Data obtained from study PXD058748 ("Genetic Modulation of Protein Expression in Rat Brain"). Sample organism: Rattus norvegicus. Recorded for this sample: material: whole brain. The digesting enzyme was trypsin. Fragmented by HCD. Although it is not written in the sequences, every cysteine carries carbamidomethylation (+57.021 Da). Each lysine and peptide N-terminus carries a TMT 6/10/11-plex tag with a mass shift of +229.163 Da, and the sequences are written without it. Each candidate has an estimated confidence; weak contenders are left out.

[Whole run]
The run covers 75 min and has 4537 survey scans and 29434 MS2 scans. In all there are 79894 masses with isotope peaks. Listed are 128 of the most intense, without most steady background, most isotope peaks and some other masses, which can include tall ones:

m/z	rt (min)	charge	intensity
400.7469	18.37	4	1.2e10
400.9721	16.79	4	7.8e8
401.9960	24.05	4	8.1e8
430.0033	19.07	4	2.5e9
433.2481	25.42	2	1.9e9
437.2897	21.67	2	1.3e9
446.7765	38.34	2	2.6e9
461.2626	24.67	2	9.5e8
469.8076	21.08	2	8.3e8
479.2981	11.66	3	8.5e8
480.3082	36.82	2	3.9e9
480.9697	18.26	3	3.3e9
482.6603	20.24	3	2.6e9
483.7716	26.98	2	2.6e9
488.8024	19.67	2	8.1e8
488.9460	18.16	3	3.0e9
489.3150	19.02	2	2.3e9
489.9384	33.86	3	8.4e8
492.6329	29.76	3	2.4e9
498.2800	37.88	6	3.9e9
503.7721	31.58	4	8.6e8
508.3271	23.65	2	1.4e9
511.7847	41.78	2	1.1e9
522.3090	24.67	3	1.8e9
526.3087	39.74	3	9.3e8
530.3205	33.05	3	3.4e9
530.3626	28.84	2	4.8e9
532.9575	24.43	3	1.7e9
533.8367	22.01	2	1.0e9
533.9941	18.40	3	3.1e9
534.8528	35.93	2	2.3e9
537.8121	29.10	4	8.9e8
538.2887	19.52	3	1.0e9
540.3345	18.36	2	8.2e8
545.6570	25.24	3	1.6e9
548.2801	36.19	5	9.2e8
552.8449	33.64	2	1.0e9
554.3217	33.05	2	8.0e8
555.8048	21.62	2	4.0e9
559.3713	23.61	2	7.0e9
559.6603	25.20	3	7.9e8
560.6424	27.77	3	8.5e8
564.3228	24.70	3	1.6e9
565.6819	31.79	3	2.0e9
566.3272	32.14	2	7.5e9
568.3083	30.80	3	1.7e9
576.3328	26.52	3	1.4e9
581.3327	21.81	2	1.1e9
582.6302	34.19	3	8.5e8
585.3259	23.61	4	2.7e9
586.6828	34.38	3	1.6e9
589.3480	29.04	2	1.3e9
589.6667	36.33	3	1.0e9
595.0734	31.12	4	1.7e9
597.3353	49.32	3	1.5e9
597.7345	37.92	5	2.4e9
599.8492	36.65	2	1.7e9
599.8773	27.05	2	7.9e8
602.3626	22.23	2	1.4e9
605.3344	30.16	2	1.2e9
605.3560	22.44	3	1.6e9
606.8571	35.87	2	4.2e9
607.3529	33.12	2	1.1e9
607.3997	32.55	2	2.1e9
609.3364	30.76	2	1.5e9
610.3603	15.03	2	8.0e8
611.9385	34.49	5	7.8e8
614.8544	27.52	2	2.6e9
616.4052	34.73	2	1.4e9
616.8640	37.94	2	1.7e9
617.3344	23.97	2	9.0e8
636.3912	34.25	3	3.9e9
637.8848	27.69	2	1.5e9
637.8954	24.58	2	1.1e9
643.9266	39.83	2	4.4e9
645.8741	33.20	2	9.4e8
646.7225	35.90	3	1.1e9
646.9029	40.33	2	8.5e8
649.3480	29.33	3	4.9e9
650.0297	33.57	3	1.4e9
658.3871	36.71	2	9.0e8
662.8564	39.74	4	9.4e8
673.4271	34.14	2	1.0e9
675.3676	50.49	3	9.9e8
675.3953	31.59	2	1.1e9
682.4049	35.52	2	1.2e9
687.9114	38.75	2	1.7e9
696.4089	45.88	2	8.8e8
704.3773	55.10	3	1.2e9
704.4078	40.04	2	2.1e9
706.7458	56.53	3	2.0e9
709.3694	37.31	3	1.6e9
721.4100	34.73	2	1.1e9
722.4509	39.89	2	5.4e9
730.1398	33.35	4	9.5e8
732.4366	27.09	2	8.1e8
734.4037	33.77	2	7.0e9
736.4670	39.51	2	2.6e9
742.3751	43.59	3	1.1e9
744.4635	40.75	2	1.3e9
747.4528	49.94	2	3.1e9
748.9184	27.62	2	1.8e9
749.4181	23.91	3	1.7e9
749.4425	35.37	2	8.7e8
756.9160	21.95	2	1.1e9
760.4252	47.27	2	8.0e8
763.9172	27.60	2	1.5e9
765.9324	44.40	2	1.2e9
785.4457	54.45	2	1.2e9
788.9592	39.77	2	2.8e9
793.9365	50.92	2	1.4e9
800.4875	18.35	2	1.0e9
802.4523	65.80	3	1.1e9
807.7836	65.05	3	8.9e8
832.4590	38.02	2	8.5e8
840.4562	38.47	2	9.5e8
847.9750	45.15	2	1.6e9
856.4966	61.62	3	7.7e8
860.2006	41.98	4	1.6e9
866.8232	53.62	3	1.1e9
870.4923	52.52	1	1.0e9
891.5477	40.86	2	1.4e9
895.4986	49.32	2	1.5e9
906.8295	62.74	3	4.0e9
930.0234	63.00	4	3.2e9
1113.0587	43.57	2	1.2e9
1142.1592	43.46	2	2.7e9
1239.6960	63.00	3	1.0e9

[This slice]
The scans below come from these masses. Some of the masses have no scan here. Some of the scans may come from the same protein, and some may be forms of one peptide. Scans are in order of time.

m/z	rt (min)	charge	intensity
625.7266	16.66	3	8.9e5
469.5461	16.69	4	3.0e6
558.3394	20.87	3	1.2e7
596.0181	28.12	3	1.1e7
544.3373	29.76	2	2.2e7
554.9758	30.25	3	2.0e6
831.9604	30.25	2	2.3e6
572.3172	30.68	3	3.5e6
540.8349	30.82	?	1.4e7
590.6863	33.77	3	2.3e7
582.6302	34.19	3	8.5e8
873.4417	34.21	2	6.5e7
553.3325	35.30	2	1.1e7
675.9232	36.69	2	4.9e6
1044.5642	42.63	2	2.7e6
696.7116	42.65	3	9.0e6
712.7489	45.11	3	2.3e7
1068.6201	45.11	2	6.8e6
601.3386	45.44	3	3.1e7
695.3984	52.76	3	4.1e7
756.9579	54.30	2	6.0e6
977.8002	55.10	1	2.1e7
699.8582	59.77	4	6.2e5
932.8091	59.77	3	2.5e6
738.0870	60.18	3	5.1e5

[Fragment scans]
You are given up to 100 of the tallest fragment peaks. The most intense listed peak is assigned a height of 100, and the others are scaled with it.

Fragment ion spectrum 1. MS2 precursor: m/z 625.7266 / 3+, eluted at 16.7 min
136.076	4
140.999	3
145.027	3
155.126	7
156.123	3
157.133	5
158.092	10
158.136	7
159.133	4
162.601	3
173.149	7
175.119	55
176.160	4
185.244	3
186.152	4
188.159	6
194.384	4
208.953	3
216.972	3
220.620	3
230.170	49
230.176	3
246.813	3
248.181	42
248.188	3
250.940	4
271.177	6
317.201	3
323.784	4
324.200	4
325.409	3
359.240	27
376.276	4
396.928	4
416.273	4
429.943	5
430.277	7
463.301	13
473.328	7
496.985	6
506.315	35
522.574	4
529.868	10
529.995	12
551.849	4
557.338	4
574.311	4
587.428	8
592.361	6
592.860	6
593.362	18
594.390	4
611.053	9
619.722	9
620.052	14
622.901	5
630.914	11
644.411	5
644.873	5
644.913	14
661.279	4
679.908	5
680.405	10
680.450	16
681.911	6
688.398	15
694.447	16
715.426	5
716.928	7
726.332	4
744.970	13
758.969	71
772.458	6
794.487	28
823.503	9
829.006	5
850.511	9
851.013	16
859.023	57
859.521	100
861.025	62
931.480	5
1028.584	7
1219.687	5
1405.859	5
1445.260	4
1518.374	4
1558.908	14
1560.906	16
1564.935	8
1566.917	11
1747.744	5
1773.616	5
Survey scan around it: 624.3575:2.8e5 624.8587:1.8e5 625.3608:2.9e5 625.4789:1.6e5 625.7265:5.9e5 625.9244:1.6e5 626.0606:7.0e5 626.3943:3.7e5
Putative peptide: KKNETVEALR (99%)
Protein: Cholesterol transporter ABCA5 (Abca5, Q8CF82)
Ions assigned: 758.969: b7++, 175.119: y1, 230.170: tag ion, 794.487: b8++, 359.240: y3, 694.447: b6++, 688.398: y6, 620.052: precursor-NH3+++, 644.913: b5++, 529.868: b3++, 158.092: y1-NH3, 619.722: precursor-H2O+++, 587.428: b1, 271.177: y2-NH3, 644.873: y9++, 931.480: y8, 594.390: b4++

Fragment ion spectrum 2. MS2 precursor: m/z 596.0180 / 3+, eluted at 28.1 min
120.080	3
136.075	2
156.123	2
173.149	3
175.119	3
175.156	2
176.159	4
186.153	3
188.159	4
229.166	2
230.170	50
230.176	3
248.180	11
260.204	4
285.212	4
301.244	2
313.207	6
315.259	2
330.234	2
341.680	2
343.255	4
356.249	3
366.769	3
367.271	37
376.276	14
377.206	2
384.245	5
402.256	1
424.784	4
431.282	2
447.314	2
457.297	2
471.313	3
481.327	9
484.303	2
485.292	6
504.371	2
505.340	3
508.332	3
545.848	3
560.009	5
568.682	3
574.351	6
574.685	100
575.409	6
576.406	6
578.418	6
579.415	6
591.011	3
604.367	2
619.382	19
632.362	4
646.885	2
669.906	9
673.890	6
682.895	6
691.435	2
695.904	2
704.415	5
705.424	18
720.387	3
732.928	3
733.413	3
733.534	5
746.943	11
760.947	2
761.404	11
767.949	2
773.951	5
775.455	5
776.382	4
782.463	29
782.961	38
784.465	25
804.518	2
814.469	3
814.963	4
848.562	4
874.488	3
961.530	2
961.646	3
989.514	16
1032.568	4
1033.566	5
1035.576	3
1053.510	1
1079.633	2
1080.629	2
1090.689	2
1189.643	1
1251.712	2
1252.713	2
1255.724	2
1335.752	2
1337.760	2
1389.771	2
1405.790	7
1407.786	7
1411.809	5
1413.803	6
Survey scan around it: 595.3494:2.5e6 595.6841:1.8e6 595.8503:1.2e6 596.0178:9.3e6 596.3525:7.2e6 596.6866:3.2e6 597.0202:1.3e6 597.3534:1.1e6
Putative peptide: M(+15.99)ATFEIDKK (99%)
Protein: Insulin-degrading enzyme (Ide, P35559)
Ions assigned: 574.685: precursor-CH4SO+++, 230.170: tag ion, 367.271: y2++, 619.382: y6++, 705.424: y8++, 989.514: b7-CH4SO, 376.276: y1, 761.404: b5-CH4SO, 669.906: y7++, 481.327: y4++, 485.292: b3-CH4SO, 384.245: b2-CH4SO, 733.534: y2, 848.562: y3, 632.362: b4-CH4SO, 424.784: y3++, 961.646: y4, 120.080: imm. F, 874.488: b6-CH4SO, 545.848: y5++, 1090.689: y5, 377.206: b1, 1053.510: b7

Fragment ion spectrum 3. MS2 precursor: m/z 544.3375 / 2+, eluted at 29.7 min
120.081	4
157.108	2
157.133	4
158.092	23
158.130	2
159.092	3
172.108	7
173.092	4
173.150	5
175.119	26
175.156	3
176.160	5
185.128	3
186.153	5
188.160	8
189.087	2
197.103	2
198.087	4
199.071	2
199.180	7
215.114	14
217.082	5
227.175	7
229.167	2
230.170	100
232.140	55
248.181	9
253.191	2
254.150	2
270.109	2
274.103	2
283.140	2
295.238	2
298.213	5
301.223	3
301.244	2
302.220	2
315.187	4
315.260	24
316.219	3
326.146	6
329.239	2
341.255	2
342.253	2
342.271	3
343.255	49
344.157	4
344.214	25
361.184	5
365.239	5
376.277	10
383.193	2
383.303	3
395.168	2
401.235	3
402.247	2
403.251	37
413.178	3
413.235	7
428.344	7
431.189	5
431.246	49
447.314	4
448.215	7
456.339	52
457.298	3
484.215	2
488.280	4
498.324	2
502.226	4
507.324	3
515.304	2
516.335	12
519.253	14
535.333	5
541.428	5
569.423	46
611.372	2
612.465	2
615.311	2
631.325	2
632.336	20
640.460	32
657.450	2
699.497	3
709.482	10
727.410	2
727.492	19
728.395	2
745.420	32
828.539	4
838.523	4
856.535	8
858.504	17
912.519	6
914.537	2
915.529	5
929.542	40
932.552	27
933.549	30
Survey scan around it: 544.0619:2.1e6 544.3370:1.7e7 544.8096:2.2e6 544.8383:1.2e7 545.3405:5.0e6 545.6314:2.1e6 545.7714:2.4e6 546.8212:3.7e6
Putative peptide: LLLASEGR (99%)
Protein: Bridge-like lipid transfer protein family member 3A (Bltp3a, A0A8I5ZTR4)
Ions assigned: 230.170: tag ion, 232.140: y2, 456.339: b2, 343.255: b1, 569.423: b3, 745.420: y7, 640.460: b4, 175.119: y1, 315.260: a1, 158.092: y1-NH3, 632.336: y6, 727.492: b5, 215.114: y2-NH3, 519.253: y5, 709.482: b5-H2O, 856.535: b6, 448.215: y4, 428.344: a2, 199.180: internal LL-CO, 227.175: internal LL, 541.428: a3, 298.213: internal LLA, 217.082: internal SE, 361.184: y3, 431.189: y4-NH3, 535.333: precursor-H2O++, 502.226: y5-NH3, 344.157: y3-NH3, 828.539: a6, 838.523: b6-H2O, 157.133: internal LA-CO, 699.497: a5, 185.128: internal LA, 615.311: y6-NH3, 189.087: internal SE-CO, 199.071: internal SE-H2O, 612.465: a4, 728.395: y7-NH3, 157.108: y1-H2O, 274.103: internal SEG, 727.410: y7-H2O

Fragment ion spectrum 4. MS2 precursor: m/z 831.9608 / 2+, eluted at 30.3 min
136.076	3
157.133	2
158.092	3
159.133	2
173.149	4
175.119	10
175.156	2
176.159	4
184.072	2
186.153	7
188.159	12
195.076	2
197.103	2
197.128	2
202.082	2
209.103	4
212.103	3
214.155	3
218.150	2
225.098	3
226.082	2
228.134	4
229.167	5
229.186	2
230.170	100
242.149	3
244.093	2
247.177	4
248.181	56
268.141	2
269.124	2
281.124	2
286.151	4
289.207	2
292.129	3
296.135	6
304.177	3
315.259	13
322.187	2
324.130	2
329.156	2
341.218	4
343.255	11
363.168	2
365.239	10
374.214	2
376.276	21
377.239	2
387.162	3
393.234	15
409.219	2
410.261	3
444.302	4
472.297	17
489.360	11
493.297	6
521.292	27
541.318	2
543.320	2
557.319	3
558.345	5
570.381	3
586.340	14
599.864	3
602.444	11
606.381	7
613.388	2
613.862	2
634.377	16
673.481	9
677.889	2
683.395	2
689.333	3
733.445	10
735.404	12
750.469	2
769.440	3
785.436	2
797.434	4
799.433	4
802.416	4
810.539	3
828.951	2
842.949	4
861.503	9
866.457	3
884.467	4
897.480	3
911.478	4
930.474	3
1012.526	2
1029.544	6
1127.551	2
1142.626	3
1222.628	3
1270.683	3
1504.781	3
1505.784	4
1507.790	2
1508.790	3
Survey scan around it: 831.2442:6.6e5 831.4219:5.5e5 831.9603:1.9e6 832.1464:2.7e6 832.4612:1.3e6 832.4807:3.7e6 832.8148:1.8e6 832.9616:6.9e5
Putative peptide: YQIVQIGGSNAQR (99%)
Protein: Tetratricopeptide repeat protein 38 (Ttc38, D4ACL2)
Ions assigned: 230.170: tag ion, 521.292: b2, 634.377: b3, 393.234: b1, 175.119: y1, 365.239: a1, 733.445: b4, 861.503: b5, 606.381: a3, 493.297: a2, 1029.544: y10, 228.134: internal IGG, 286.151: y2-NH3, 802.416: y8, 341.218: internal QIV, 158.092: y1-NH3, 1142.626: y11, 1270.683: y12, 689.333: y7, 930.474: y9, 136.076: imm. Y, 202.082: internal GGS, 374.214: y3, 184.072: internal GGS-H2O, 1012.526: y10-NH3

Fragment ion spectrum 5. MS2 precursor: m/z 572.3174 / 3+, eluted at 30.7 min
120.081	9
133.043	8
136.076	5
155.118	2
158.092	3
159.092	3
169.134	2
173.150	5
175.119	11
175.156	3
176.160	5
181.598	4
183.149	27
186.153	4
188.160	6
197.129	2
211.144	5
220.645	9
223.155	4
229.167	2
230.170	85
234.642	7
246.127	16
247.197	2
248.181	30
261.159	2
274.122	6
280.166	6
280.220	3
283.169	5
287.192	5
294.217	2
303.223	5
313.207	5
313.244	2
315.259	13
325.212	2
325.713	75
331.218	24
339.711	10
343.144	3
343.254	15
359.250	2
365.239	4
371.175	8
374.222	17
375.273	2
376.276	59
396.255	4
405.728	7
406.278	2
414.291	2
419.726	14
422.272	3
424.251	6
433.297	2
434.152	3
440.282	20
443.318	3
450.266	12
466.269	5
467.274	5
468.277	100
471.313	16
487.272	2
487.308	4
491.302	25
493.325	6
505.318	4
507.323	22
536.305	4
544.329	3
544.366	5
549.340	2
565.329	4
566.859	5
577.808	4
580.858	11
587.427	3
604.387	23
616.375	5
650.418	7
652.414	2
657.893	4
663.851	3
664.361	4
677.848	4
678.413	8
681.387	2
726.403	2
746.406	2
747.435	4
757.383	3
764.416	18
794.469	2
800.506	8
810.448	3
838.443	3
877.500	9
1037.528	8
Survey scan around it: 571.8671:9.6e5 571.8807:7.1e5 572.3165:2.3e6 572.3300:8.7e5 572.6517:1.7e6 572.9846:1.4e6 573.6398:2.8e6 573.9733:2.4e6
Putative peptide: THPICLCLDK (99%)
Protein: Bridge-like lipid transfer protein family member 3A (Bltp3a, A0A8I5ZTR4)
Ions assigned: 468.277: b2, 230.170: tag ion, 376.276: y1, 491.302: y2, 331.218: b1, 604.387: y3, 440.282: a2, 764.416: y4, 419.726: b5++, 450.266: b2-H2O, 339.711: b4++, 877.500: y5, 133.043: imm. C(cam), 1037.528: y6, 678.413: b4, 371.175: internal PIC, 234.642: b2++, 650.418: a4, 303.223: a1, 283.169: b3++, 565.329: b3, 838.443: b5, 434.152: internal CLC, 810.448: a5, 359.250: y1-NH3, 746.406: y4-H2O

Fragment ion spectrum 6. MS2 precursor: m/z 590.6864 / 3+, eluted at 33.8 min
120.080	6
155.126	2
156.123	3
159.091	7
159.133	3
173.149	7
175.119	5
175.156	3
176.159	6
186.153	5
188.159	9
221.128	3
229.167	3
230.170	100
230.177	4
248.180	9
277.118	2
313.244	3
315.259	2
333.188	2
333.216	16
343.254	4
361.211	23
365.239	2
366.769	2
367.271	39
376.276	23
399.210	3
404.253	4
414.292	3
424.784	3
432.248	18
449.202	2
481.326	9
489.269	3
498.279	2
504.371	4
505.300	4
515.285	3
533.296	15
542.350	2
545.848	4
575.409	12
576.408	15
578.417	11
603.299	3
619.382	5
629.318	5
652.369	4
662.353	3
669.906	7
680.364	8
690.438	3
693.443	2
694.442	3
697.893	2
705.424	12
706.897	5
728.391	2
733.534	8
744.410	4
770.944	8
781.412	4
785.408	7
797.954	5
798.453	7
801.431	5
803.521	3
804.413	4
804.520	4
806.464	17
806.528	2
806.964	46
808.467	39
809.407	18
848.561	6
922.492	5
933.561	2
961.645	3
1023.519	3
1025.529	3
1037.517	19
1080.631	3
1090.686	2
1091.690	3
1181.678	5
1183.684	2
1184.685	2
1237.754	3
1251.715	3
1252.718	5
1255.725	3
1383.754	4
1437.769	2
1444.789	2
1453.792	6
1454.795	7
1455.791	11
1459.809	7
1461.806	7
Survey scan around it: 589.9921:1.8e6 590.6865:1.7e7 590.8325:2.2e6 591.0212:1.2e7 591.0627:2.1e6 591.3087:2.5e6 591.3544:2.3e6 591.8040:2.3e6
Compared with scan 2, this peptide measures about 15.99 Da lighter. The peaks in common include scan 2's y3++, y4, y4++, y5, y5++, y6++, y7++ and y8++. Shifted by that mass: scan 2's b1 to 361.211, b7 to 1037.517.
Putative peptide: MATFEIDKK (99%)
Protein: Insulin-degrading enzyme (Ide, P35559)
Ions assigned: 230.170: tag ion, 367.271: y2++, 361.211: b1, 376.276: y1, 1037.517: b7, 432.248: b2, 809.407: b5, 333.216: a1, 533.296: b3, 705.424: y8++, 481.326: y4++, 733.534: y2, 680.364: b4, 669.906: y7++, 120.080: imm. F, 848.561: y3, 922.492: b6, 619.382: y6++, 404.253: a2, 781.412: a5, 652.369: a4, 505.300: a3, 545.848: y5++, 424.784: y3++, 662.353: b4-H2O, 961.645: y4, 515.285: b3-H2O, 1237.754: y6, 1091.690: y5 iso1, 1090.686: y5, 697.893: b8++, 449.202: internal ATFE

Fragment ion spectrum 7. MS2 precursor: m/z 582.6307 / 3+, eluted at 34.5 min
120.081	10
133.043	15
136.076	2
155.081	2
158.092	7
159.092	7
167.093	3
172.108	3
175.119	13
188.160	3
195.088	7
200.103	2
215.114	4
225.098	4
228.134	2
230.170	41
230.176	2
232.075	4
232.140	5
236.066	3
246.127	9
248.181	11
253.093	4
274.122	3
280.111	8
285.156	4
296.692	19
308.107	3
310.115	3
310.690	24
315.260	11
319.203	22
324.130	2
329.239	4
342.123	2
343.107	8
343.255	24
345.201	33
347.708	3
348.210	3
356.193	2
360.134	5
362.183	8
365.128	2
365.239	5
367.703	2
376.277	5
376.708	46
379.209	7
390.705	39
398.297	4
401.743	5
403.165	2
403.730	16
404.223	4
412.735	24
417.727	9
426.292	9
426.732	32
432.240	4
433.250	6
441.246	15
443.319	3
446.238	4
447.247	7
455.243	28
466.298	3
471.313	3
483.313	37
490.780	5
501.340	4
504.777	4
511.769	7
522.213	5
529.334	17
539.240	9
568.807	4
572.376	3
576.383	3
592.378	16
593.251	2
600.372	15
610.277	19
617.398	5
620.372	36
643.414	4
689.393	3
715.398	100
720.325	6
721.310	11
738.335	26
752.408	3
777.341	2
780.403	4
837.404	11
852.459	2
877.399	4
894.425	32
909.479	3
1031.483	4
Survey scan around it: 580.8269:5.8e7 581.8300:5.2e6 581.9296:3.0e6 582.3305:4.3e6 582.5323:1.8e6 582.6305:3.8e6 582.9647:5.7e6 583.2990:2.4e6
Putative peptide: LWADHGVQACFGR (99%)
Protein: Guanine nucleotide-binding protein G(i) subunit alpha-2 (Gnai2, P04897)
Ions assigned: 715.398: b4, 230.170: tag ion, 894.425: y8, 426.732: b5++, 455.243: b6++, 738.335: y6, 343.255: b1, 610.277: y5, 529.334: b2, 133.043: imm. C(cam), 600.372: b3, 175.119: y1, 837.404: y7, 721.310: y6-NH3, 315.260: a1, 120.081: imm. F, 417.727: b5-H2O++, 539.240: y4, 362.183: y3-NH3, 280.111: internal CF-CO, 379.209: y3, 158.092: y1-NH3, 159.092: imm. W, 195.088: internal HG, 232.140: y2, 522.213: y4-NH3, 360.134: internal QAC, 253.093: internal DH, 504.777: b7++, 225.098: internal DH-CO, 501.340: a2, 568.807: b8++, 877.399: y8-NH3, 232.075: internal AC, 285.156: internal GVQ, 1031.483: y9, 446.238: b6-H2O++, 215.114: y2-NH3, 167.093: internal HG-CO, 308.107: internal CF, 909.479: b6, 572.376: a3, 172.108: internal QA-CO, 310.115: internal DHG, 852.459: b5, 365.128: internal CFG, 593.251: y5-NH3, 200.103: internal QA, 324.130: internal ADH, 228.134: internal VQ, 356.193: internal GVQA

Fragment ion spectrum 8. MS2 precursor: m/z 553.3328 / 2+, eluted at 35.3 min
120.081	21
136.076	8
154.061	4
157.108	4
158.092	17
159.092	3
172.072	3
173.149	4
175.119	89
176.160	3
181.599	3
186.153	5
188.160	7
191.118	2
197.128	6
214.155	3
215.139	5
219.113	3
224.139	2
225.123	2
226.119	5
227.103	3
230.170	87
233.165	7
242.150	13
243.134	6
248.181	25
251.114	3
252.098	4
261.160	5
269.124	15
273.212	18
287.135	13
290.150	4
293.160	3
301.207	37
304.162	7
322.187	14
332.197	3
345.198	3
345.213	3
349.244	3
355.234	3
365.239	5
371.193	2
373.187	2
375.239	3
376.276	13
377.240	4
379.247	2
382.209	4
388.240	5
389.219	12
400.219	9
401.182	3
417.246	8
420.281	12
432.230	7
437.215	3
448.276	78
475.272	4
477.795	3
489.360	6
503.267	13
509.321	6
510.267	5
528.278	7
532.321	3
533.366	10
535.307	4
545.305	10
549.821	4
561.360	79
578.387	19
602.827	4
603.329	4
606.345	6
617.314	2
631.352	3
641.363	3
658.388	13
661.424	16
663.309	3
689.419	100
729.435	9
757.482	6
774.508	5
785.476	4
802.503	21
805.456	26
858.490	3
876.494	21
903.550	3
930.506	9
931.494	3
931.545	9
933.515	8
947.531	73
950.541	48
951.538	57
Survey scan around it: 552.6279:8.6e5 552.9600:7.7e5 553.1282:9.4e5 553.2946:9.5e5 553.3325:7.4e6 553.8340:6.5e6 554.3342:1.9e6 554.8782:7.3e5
Putative peptide: AFLQLER (99%)
Protein: RCG19966 (Tspyl4, F7EPM0)
Ions assigned: 689.419: b4, 175.119: y1, 230.170: tag ion, 561.360: b3, 448.276: b2, 301.207: b1, 805.456: y6, 120.081: imm. F, 802.503: b5, 273.212: a1, 158.092: y1-NH3, 661.424: a4, 287.135: y2-NH3, 658.388: y5, 242.150: internal LQ, 420.281: a2, 389.219: internal FLQ, 533.366: a3, 545.305: y4, 931.545: b6, 400.219: y3-NH3, 417.246: y3, 304.162: y2, 528.278: y4-NH3, 233.165: internal FL-CO, 243.134: internal LE, 774.508: a5, 215.139: internal LE-CO, 261.160: internal FL, 157.108: y1-H2O, 785.476: b5-NH3, 903.550: a6, 214.155: internal LQ-CO, 355.234: internal LQL, 641.363: y5-NH3, 225.123: internal LE-H2O, 371.193: internal QLE

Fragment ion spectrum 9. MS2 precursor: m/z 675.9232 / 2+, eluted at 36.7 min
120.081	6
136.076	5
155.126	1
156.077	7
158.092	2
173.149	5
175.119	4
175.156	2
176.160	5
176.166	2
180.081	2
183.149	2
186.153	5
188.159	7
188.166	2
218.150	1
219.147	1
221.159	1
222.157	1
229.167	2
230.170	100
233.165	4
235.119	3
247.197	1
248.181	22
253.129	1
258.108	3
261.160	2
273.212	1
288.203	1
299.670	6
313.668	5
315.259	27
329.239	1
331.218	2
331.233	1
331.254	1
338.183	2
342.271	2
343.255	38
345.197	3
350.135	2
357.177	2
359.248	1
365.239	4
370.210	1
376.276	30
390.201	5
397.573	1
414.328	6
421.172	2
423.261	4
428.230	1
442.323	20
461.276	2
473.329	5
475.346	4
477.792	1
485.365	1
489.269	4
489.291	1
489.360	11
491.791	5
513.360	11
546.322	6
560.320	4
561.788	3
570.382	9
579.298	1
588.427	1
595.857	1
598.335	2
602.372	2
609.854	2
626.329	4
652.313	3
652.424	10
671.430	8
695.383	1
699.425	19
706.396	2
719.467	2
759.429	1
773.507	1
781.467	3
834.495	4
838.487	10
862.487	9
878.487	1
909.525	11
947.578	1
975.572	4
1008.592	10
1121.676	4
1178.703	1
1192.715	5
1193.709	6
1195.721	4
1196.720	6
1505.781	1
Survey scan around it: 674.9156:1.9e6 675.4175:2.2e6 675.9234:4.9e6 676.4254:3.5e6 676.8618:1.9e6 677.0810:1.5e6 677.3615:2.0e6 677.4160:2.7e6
Putative peptide: LVAGEYLK (99%)
Protein: PH and SEC7 domain-containing protein 1 (Psd, Q9ESQ7)
Ions assigned: 230.170: tag ion, 343.255: b1, 376.276: y1, 315.259: a1, 442.323: b2, 699.425: b5, 909.525: y6, 489.360: y2, 513.360: b3, 652.424: y3, 838.487: y5, 1008.592: y7, 570.382: b4, 862.487: b6, 671.430: a5, 414.328: a2, 136.076: imm. Y, 975.572: b7, 834.495: a6, 781.467: y4, 258.108: internal AGE, 350.135: internal GEY, 357.177: internal VAGE, 421.172: internal AGEY, 947.578: a7, 359.248: y1-NH3, 485.365: a3

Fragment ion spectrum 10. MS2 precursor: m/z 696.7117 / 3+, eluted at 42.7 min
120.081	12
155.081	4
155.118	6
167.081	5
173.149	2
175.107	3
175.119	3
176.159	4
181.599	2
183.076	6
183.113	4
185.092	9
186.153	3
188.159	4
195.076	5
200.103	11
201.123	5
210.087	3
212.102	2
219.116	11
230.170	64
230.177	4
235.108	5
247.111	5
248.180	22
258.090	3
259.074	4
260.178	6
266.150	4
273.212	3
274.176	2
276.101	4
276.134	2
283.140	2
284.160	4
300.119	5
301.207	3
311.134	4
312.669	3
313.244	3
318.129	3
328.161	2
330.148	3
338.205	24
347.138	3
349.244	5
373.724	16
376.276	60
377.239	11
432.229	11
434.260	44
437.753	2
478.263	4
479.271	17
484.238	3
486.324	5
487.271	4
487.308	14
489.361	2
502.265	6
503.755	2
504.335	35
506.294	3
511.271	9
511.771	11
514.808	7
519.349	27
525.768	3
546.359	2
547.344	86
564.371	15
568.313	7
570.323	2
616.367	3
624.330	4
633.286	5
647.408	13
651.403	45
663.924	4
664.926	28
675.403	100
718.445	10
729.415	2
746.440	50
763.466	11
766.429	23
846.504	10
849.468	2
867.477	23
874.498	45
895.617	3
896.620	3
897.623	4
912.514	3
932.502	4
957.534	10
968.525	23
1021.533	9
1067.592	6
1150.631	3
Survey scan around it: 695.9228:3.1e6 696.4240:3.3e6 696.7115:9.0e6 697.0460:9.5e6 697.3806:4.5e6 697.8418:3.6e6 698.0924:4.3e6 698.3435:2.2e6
Putative peptide: FGIQAQM(+15.99)VTTDFQK (99%)
Protein: Proteasome subunit beta type-3 (Psmb3, P40112)
Ions assigned: 675.403: b4, 547.344: b3, 230.170: tag ion, 376.276: y1, 746.440: b5, 651.403: y3, 874.498: b6, 434.260: b2, 504.335: y2, 519.349: a3, 968.525: y6, 867.477: y5, 766.429: y4, 487.308: y2-NH3, 647.408: a4, 120.081: imm. F, 219.116: internal M(+15.99)V-CO, 200.103: internal QA, 377.239: b1, 846.504: a6, 957.534: b7-CH4SO, 718.445: a5, 1021.533: b7, 1067.592: y7, 300.119: internal TTD-H2O, 201.123: internal VT, 349.244: a1, 486.324: y2-H2O, 247.111: internal M(+15.99)V, 183.113: internal VT-H2O, 276.101: internal QM(+15.99), 318.129: internal TTD, 1150.631: y8-CH4SO, 347.138: internal AQM(+15.99), 729.415: b5-NH3, 328.161: internal QAQ, 849.468: y5-H2O, 276.134: internal FQ

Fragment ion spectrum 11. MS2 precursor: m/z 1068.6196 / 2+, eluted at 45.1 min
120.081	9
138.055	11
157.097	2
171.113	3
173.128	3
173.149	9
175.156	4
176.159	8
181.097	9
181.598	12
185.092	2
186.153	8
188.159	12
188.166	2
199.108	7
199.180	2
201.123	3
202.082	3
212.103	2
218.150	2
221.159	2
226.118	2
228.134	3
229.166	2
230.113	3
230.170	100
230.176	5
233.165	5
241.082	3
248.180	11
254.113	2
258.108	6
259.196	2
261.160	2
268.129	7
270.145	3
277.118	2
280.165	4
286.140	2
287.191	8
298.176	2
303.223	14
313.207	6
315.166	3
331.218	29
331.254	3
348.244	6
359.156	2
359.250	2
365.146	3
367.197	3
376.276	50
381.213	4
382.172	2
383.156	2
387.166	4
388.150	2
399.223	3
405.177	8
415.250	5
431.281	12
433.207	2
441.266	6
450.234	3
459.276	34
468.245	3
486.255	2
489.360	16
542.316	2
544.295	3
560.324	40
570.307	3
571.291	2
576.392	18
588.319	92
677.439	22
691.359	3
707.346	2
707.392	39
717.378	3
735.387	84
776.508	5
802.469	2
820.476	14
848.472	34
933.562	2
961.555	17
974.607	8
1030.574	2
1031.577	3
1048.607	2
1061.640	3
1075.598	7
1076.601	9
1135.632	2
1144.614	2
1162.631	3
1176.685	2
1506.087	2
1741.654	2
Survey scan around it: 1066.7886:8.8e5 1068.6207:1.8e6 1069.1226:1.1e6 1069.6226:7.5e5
Putative peptide: TQEFILNSPTVTSIK (99%)
Protein: Peroxisomal acyl-coenzyme A oxidase 1 (Acox1, P07872)
Ions assigned: 230.170: tag ion, 588.319: b3, 735.387: b4, 376.276: y1, 560.324: a3, 707.392: a4, 848.472: b5, 459.276: b2, 331.218: b1, 677.439: y4, 576.392: y3, 961.555: b6, 489.360: y2, 303.223: a1, 820.476: a5, 431.281: a2, 181.097: internal PT-H2O, 1076.601: b7 iso1, 120.081: imm. F, 974.607: y7, 405.177: internal QEF, 1075.598: b7, 268.129: internal SPT-H2O, 199.108: internal PT, 258.108: internal QE, 441.266: b2-H2O, 776.508: y5, 233.165: internal FI-CO, 280.165: internal PTV-H2O, 387.166: internal QEF-H2O, 171.113: internal PT-CO, 1162.631: b8, 570.307: b3-H2O, 230.113: internal QE-CO, 399.223: internal PTVT, 202.082: internal NS, 228.134: internal LN, 173.128: internal TV-CO, 717.378: b4-H2O, 315.166: internal LNS, 1061.640: y8, 201.123: internal TV, 933.562: a6, 261.160: internal FI, 486.255: internal PTVTS, 157.097: internal SP-CO, 286.140: internal SPT, 277.118: internal EF, 359.250: y1-NH3, 298.176: internal PTV, 571.291: b3-NH3, 185.092: internal SP, 1144.614: b8-H2O

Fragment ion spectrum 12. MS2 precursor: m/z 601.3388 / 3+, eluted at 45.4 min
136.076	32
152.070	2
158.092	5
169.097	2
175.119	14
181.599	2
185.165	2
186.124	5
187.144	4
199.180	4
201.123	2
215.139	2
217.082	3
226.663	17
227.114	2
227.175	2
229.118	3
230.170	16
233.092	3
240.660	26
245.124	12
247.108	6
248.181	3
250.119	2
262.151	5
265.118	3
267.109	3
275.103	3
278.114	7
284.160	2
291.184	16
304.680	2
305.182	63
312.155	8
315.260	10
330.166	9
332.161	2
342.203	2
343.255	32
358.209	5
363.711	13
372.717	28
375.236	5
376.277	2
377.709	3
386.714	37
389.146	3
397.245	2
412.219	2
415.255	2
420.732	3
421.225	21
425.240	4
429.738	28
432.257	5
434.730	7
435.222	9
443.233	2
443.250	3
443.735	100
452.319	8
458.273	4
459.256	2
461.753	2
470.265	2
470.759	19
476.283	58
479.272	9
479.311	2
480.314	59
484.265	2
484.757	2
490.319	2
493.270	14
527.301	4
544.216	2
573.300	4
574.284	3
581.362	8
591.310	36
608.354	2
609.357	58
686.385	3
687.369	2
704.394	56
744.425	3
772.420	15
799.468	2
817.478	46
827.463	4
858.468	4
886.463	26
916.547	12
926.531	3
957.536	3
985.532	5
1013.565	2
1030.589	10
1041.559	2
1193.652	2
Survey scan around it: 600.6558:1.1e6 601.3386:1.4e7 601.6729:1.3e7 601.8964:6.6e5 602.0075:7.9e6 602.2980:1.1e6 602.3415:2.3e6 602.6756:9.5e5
Putative peptide: IHEYNVLLDTLSR (99%)
Protein: Alpha-2-macroglobulin receptor-associated protein (Lrpap1, Q99068)
Ions assigned: 443.735: b5++, 305.182: b3++, 480.314: b2, 609.357: b3, 476.283: y4, 704.394: y6, 817.478: y7, 386.714: b4++, 591.310: y5, 343.255: b1, 136.076: imm. Y, 240.660: b2++, 886.463: b5, 230.170: tag ion, 772.420: b4, 493.270: b6++, 175.119: y1, 916.547: y8, 245.124: y2-NH3, 315.260: a1, 1030.589: y9, 435.222: b5-NH3++, 330.166: internal LDT, 312.155: internal LDT-H2O, 452.319: a2, 581.362: a3, 434.730: b5-H2O++, 278.114: internal YN, 158.092: y1-NH3, 262.151: y2, 375.236: y3, 358.209: y3-NH3, 985.532: b6, 199.180: internal LL-CO, 458.273: y4-H2O, 858.468: a5, 573.300: y5-H2O, 187.144: internal TL-CO, 744.425: a4, 574.284: y5-NH3, 686.385: y6-H2O, 229.118: internal LD, 217.082: internal DT, 443.250: internal LLDT, 377.709: b4-H2O++, 957.536: a6, 267.109: internal HE, 799.468: y7-H2O, 342.203: internal LLD, 459.256: y4-NH3, 1193.652: y10, 201.123: internal LS, 544.216: internal HEYN, 215.139: internal TL, 687.369: y6-NH3, 227.175: internal LL, 484.757: b6-NH3++, 1013.565: y9-NH3, 484.265: b6-H2O++, 250.119: internal YN-CO

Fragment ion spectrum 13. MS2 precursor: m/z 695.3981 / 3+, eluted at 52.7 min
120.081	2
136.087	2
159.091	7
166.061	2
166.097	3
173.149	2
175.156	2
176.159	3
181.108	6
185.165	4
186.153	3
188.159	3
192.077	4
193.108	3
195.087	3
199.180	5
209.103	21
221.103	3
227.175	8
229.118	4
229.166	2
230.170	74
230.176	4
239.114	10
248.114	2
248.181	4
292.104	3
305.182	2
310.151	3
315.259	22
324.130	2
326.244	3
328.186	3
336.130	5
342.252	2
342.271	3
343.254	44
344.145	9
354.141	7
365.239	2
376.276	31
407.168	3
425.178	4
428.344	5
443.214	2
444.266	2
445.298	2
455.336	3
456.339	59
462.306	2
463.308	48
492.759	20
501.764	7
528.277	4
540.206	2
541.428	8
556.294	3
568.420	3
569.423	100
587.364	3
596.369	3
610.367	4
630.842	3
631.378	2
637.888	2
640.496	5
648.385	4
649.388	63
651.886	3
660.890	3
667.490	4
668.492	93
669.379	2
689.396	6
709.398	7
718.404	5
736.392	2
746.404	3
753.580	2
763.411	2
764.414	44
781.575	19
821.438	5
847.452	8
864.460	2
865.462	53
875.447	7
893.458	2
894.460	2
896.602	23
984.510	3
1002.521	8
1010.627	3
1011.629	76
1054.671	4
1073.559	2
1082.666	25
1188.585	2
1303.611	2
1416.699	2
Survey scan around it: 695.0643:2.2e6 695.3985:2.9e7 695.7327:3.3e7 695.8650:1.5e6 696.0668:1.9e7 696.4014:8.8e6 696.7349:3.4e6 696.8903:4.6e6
Putative peptide: ILLVIDDAHTDWSK (99%)
Protein: Synapsin-3 (Syn3, O70441)
Ions assigned: 569.423: b3, 668.492: b4, 1011.629: b7, 230.170: tag ion, 649.388: y3, 456.339: b2, 865.462: y5, 463.308: y2, 764.414: y4, 343.254: b1, 376.276: y1, 1082.666: b8, 896.602: b6, 315.259: a1, 209.103: internal AH, 492.759: y6-H2O++, 781.575: b5, 239.114: internal HT, 344.145: internal IDD, 1002.521: y6, 847.452: y5-H2O, 227.175: internal LL, 541.428: a3, 159.091: imm. W, 501.764: y6++, 709.398: b11-H2O++, 354.141: internal HTD, 689.396: precursor-H2O+++, 181.108: internal AH-CO, 718.404: b11++, 640.496: a4, 336.130: internal HTD-H2O, 199.180: internal LL-CO, 428.344: a2, 425.178: internal DAHT, 610.367: b9++, 229.118: internal ID, 528.277: y7-H2O++, 1054.671: a8, 310.151: internal AHT, 326.244: internal LLV, 984.510: y6-H2O, 746.404: y4-H2O, 221.103: internal HT-H2O, 660.890: b10++, 651.886: b10-H2O++, 328.186: internal VID, 1303.611: y9, 443.214: internal VIDD, 1073.559: y7, 1188.585: y8, 324.130: internal DAH, 1416.699: y10, 631.378: y3-H2O, 445.298: y2-H2O, 753.580: a5

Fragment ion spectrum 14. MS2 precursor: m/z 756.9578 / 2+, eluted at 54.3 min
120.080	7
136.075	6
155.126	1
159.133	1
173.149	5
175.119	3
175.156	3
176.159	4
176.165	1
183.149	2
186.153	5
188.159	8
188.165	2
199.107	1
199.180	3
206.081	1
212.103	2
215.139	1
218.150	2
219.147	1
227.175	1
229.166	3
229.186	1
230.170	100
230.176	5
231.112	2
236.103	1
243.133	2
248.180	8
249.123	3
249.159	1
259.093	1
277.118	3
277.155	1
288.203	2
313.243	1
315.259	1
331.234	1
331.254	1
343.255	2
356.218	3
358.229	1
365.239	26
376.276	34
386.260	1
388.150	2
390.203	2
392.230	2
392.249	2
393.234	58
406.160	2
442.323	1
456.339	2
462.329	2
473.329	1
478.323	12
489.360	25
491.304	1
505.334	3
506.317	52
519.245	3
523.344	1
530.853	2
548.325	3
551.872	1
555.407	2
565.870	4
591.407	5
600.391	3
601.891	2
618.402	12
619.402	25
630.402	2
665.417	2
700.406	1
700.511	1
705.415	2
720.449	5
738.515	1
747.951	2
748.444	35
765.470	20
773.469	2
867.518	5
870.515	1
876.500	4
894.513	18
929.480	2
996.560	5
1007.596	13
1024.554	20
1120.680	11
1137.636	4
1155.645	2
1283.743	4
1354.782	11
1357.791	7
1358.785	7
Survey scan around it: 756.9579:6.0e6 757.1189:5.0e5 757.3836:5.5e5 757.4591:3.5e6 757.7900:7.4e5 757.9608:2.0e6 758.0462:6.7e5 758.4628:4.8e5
Putative peptide: YLIEFELK (99%)
Protein: GTPase activating protein and VPS9 domains 1 (Gapvd1, A0A8I5Y674)
Ions assigned: 230.170: tag ion, 393.234: b1, 506.317: b2, 748.444: b4, 376.276: y1, 365.239: a1, 489.360: y2, 619.402: b3, 765.470: y4, 1024.554: b6, 894.513: y5, 1007.596: y6, 618.402: y3, 478.323: a2, 1120.680: y7, 120.080: imm. F, 136.075: imm. Y, 996.560: a6, 591.407: a3, 720.449: a4, 1137.636: b7, 876.500: y5-H2O, 199.180: internal LI-CO, 356.218: internal LIE, 277.118: internal EF, 519.245: internal IEFE, 600.391: y3-H2O, 249.123: internal EF-CO, 243.133: internal IE, 406.160: internal EFE, 390.203: internal IEF, 388.150: internal EFE-H2O, 747.951: precursor-H2O++, 227.175: internal LI, 215.139: internal IE-CO

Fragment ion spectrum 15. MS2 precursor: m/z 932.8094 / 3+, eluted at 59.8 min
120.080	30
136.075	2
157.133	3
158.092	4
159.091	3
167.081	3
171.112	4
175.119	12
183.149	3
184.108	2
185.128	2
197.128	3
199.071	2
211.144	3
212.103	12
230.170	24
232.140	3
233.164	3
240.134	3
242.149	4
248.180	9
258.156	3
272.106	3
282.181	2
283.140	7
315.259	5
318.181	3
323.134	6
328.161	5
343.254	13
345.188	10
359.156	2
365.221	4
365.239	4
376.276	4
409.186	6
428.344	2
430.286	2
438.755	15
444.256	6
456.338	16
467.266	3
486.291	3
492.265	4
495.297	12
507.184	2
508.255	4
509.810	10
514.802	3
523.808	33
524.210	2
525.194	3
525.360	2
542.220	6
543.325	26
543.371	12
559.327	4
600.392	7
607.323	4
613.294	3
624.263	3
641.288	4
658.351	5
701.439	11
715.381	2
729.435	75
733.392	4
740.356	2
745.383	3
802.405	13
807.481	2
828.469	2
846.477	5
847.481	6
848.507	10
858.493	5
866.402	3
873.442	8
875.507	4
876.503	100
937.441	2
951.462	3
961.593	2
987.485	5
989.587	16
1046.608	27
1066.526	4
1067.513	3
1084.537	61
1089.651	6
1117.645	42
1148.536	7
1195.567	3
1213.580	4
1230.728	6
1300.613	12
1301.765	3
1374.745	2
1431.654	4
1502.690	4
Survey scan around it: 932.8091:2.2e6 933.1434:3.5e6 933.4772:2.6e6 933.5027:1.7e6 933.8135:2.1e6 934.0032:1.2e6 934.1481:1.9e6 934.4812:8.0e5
Putative peptide: LISGEFIGALAMSEPNAGSDVVSM(+15.99)R (99%)
Protein: Isovaleryl-CoA dehydrogenase, mitochondrial (Ivd, P12007)
Ions assigned: 876.503: b6, 729.435: b5, 1084.537: y11-CH4SO, 1117.645: b9, 120.080: imm. F, 1046.608: b8, 543.325: y5-CH4SO, 230.170: tag ion, 456.338: b2, 989.587: b7, 343.254: b1, 802.405: y8-CH4SO, 175.119: y1, 1300.613: y13-CH4SO, 543.371: b3, 212.103: internal PN, 701.439: a5, 848.507: a6, 345.188: y3-CH4SO, 873.442: y9-CH4SO, 600.392: b4, 283.140: internal PNA, 1148.536: y11, 409.186: y3, 1089.651: a9, 444.256: y4-CH4SO, 542.220: internal PNAGSD, 1230.728: b10, 987.485: y10-CH4SO, 858.493: b6-H2O, 315.259: a1, 658.351: y6-CH4SO, 1213.580: y12-CH4SO, 242.149: internal IGA, 171.112: internal IG, 158.092: y1-NH3, 607.323: y5, 1431.654: y14-CH4SO, 508.255: y4, 1502.690: y15-CH4SO, 745.383: y7-CH4SO, 318.181: internal FIG, 866.402: y8, 1301.765: b11, 157.133: internal AL-CO, 258.156: y2-CH4SO, 428.344: a2, 961.593: a7, 937.441: y9, 359.156: internal GSDV, 525.360: b3-H2O, 185.128: internal AL, 184.108: internal PN-CO

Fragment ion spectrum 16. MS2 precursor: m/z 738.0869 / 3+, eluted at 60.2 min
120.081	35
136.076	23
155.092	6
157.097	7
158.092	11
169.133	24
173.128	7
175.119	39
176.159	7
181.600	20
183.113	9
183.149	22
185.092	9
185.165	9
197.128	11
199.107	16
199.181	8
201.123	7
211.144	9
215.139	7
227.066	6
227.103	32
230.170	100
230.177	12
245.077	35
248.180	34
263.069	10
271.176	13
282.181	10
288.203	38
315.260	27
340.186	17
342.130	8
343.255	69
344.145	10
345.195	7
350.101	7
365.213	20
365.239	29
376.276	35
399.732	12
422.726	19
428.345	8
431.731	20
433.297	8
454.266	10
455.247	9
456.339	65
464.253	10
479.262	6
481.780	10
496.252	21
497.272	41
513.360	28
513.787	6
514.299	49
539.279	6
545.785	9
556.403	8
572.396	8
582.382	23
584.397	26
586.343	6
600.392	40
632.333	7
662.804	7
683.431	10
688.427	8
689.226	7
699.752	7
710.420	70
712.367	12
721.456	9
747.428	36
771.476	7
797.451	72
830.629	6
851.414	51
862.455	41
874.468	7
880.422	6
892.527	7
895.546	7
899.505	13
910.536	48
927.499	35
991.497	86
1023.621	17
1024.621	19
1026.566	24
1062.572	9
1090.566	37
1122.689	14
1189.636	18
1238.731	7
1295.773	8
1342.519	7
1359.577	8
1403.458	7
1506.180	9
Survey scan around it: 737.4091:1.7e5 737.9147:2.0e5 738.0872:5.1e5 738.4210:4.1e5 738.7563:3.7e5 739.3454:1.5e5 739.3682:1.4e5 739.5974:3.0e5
Putative peptide: LLGSM(+15.99)DEVVLLSPVPELR (99%)
Protein: Anaphase-promoting complex subunit 1 (Anapc1, A6HQ36)
Ions assigned: 230.170: tag ion, 991.497: b7, 797.451: y7, 710.420: y6, 343.255: b1, 456.339: b2, 514.299: y4, 910.536: y8, 497.272: y4-NH3, 862.455: b6, 600.392: b4, 175.119: y1, 288.203: y2, 1090.566: b8, 747.428: b5, 927.499: b7-CH4SO, 245.077: internal DE, 227.103: internal PE, 513.360: b3, 315.260: a1, 1026.566: b8-CH4SO, 169.133: internal PV-CO, 582.382: b4-H2O, 1024.621: y9 iso1, 1189.636: b9, 340.186: internal PEL, 1023.621: y9, 199.107: internal PE-CO, 1122.689: y10, 271.176: y2-NH3, 158.092: y1-NH3, 197.128: internal PV, 683.431: b5-CH4SO, 263.069: internal M(+15.99)D, 344.145: internal DEV, 1062.572: a8, 183.113: internal LS-H2O, 185.092: internal SP, 428.345: a2, 572.396: a4, 173.128: internal LS-CO, 892.527: y8-H2O, 157.097: internal SP-CO, 201.123: internal LS, 350.101: internal SM(+15.99)D, 227.066: internal DE-H2O

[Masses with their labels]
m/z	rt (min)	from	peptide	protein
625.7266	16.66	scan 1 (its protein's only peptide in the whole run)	KKNETVEALR	Abca5 (rests on one peptide)
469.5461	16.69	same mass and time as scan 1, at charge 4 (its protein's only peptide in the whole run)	KKNETVEALR	Abca5 (rests on one peptide)
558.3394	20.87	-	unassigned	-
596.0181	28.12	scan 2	M(+15.99)ATFEIDKK	Ide
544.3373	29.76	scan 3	LLLASEGR	Bltp3a
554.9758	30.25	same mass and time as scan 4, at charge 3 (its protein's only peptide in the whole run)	YQIVQIGGSNAQR	Ttc38 (rests on one peptide)
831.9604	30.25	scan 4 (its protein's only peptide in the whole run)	YQIVQIGGSNAQR	Ttc38 (rests on one peptide)
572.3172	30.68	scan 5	THPICLCLDK	Bltp3a
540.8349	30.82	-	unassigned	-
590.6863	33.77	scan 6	MATFEIDKK	Ide
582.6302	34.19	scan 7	LWADHGVQACFGR	Gnai2
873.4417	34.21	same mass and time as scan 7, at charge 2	LWADHGVQACFGR	Gnai2
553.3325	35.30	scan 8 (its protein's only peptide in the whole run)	AFLQLER	Tspyl4 (rests on one peptide)
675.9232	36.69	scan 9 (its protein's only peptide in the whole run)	LVAGEYLK	Psd (rests on one peptide)
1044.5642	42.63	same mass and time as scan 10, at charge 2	FGIQAQM(+15.99)VTTDFQK	Psmb3
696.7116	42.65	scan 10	FGIQAQM(+15.99)VTTDFQK	Psmb3
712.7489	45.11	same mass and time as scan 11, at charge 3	TQEFILNSPTVTSIK	Acox1
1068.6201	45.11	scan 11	TQEFILNSPTVTSIK	Acox1
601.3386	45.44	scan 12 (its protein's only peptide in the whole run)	IHEYNVLLDTLSR	Lrpap1 (rests on one peptide)
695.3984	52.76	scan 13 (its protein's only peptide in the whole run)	ILLVIDDAHTDWSK	Syn3 (rests on one peptide)
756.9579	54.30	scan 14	YLIEFELK	Gapvd1
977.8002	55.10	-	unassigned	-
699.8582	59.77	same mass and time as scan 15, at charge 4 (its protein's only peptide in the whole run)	LISGEFIGALAMSEPNAGSDVVSM(+15.99)R	Ivd (rests on one peptide)
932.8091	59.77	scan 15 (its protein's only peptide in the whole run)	LISGEFIGALAMSEPNAGSDVVSM(+15.99)R	Ivd (rests on one peptide)
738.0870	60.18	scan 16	LLGSM(+15.99)DEVVLLSPVPELR	Anapc1

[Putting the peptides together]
- Scans 3 and 5: 2 peptides of Bridge-like lipid transfer protein family member 3A (Bltp3a, A0A8I5ZTR4). These scans cover residues 77-86 and 740-747 of its 1447 residues.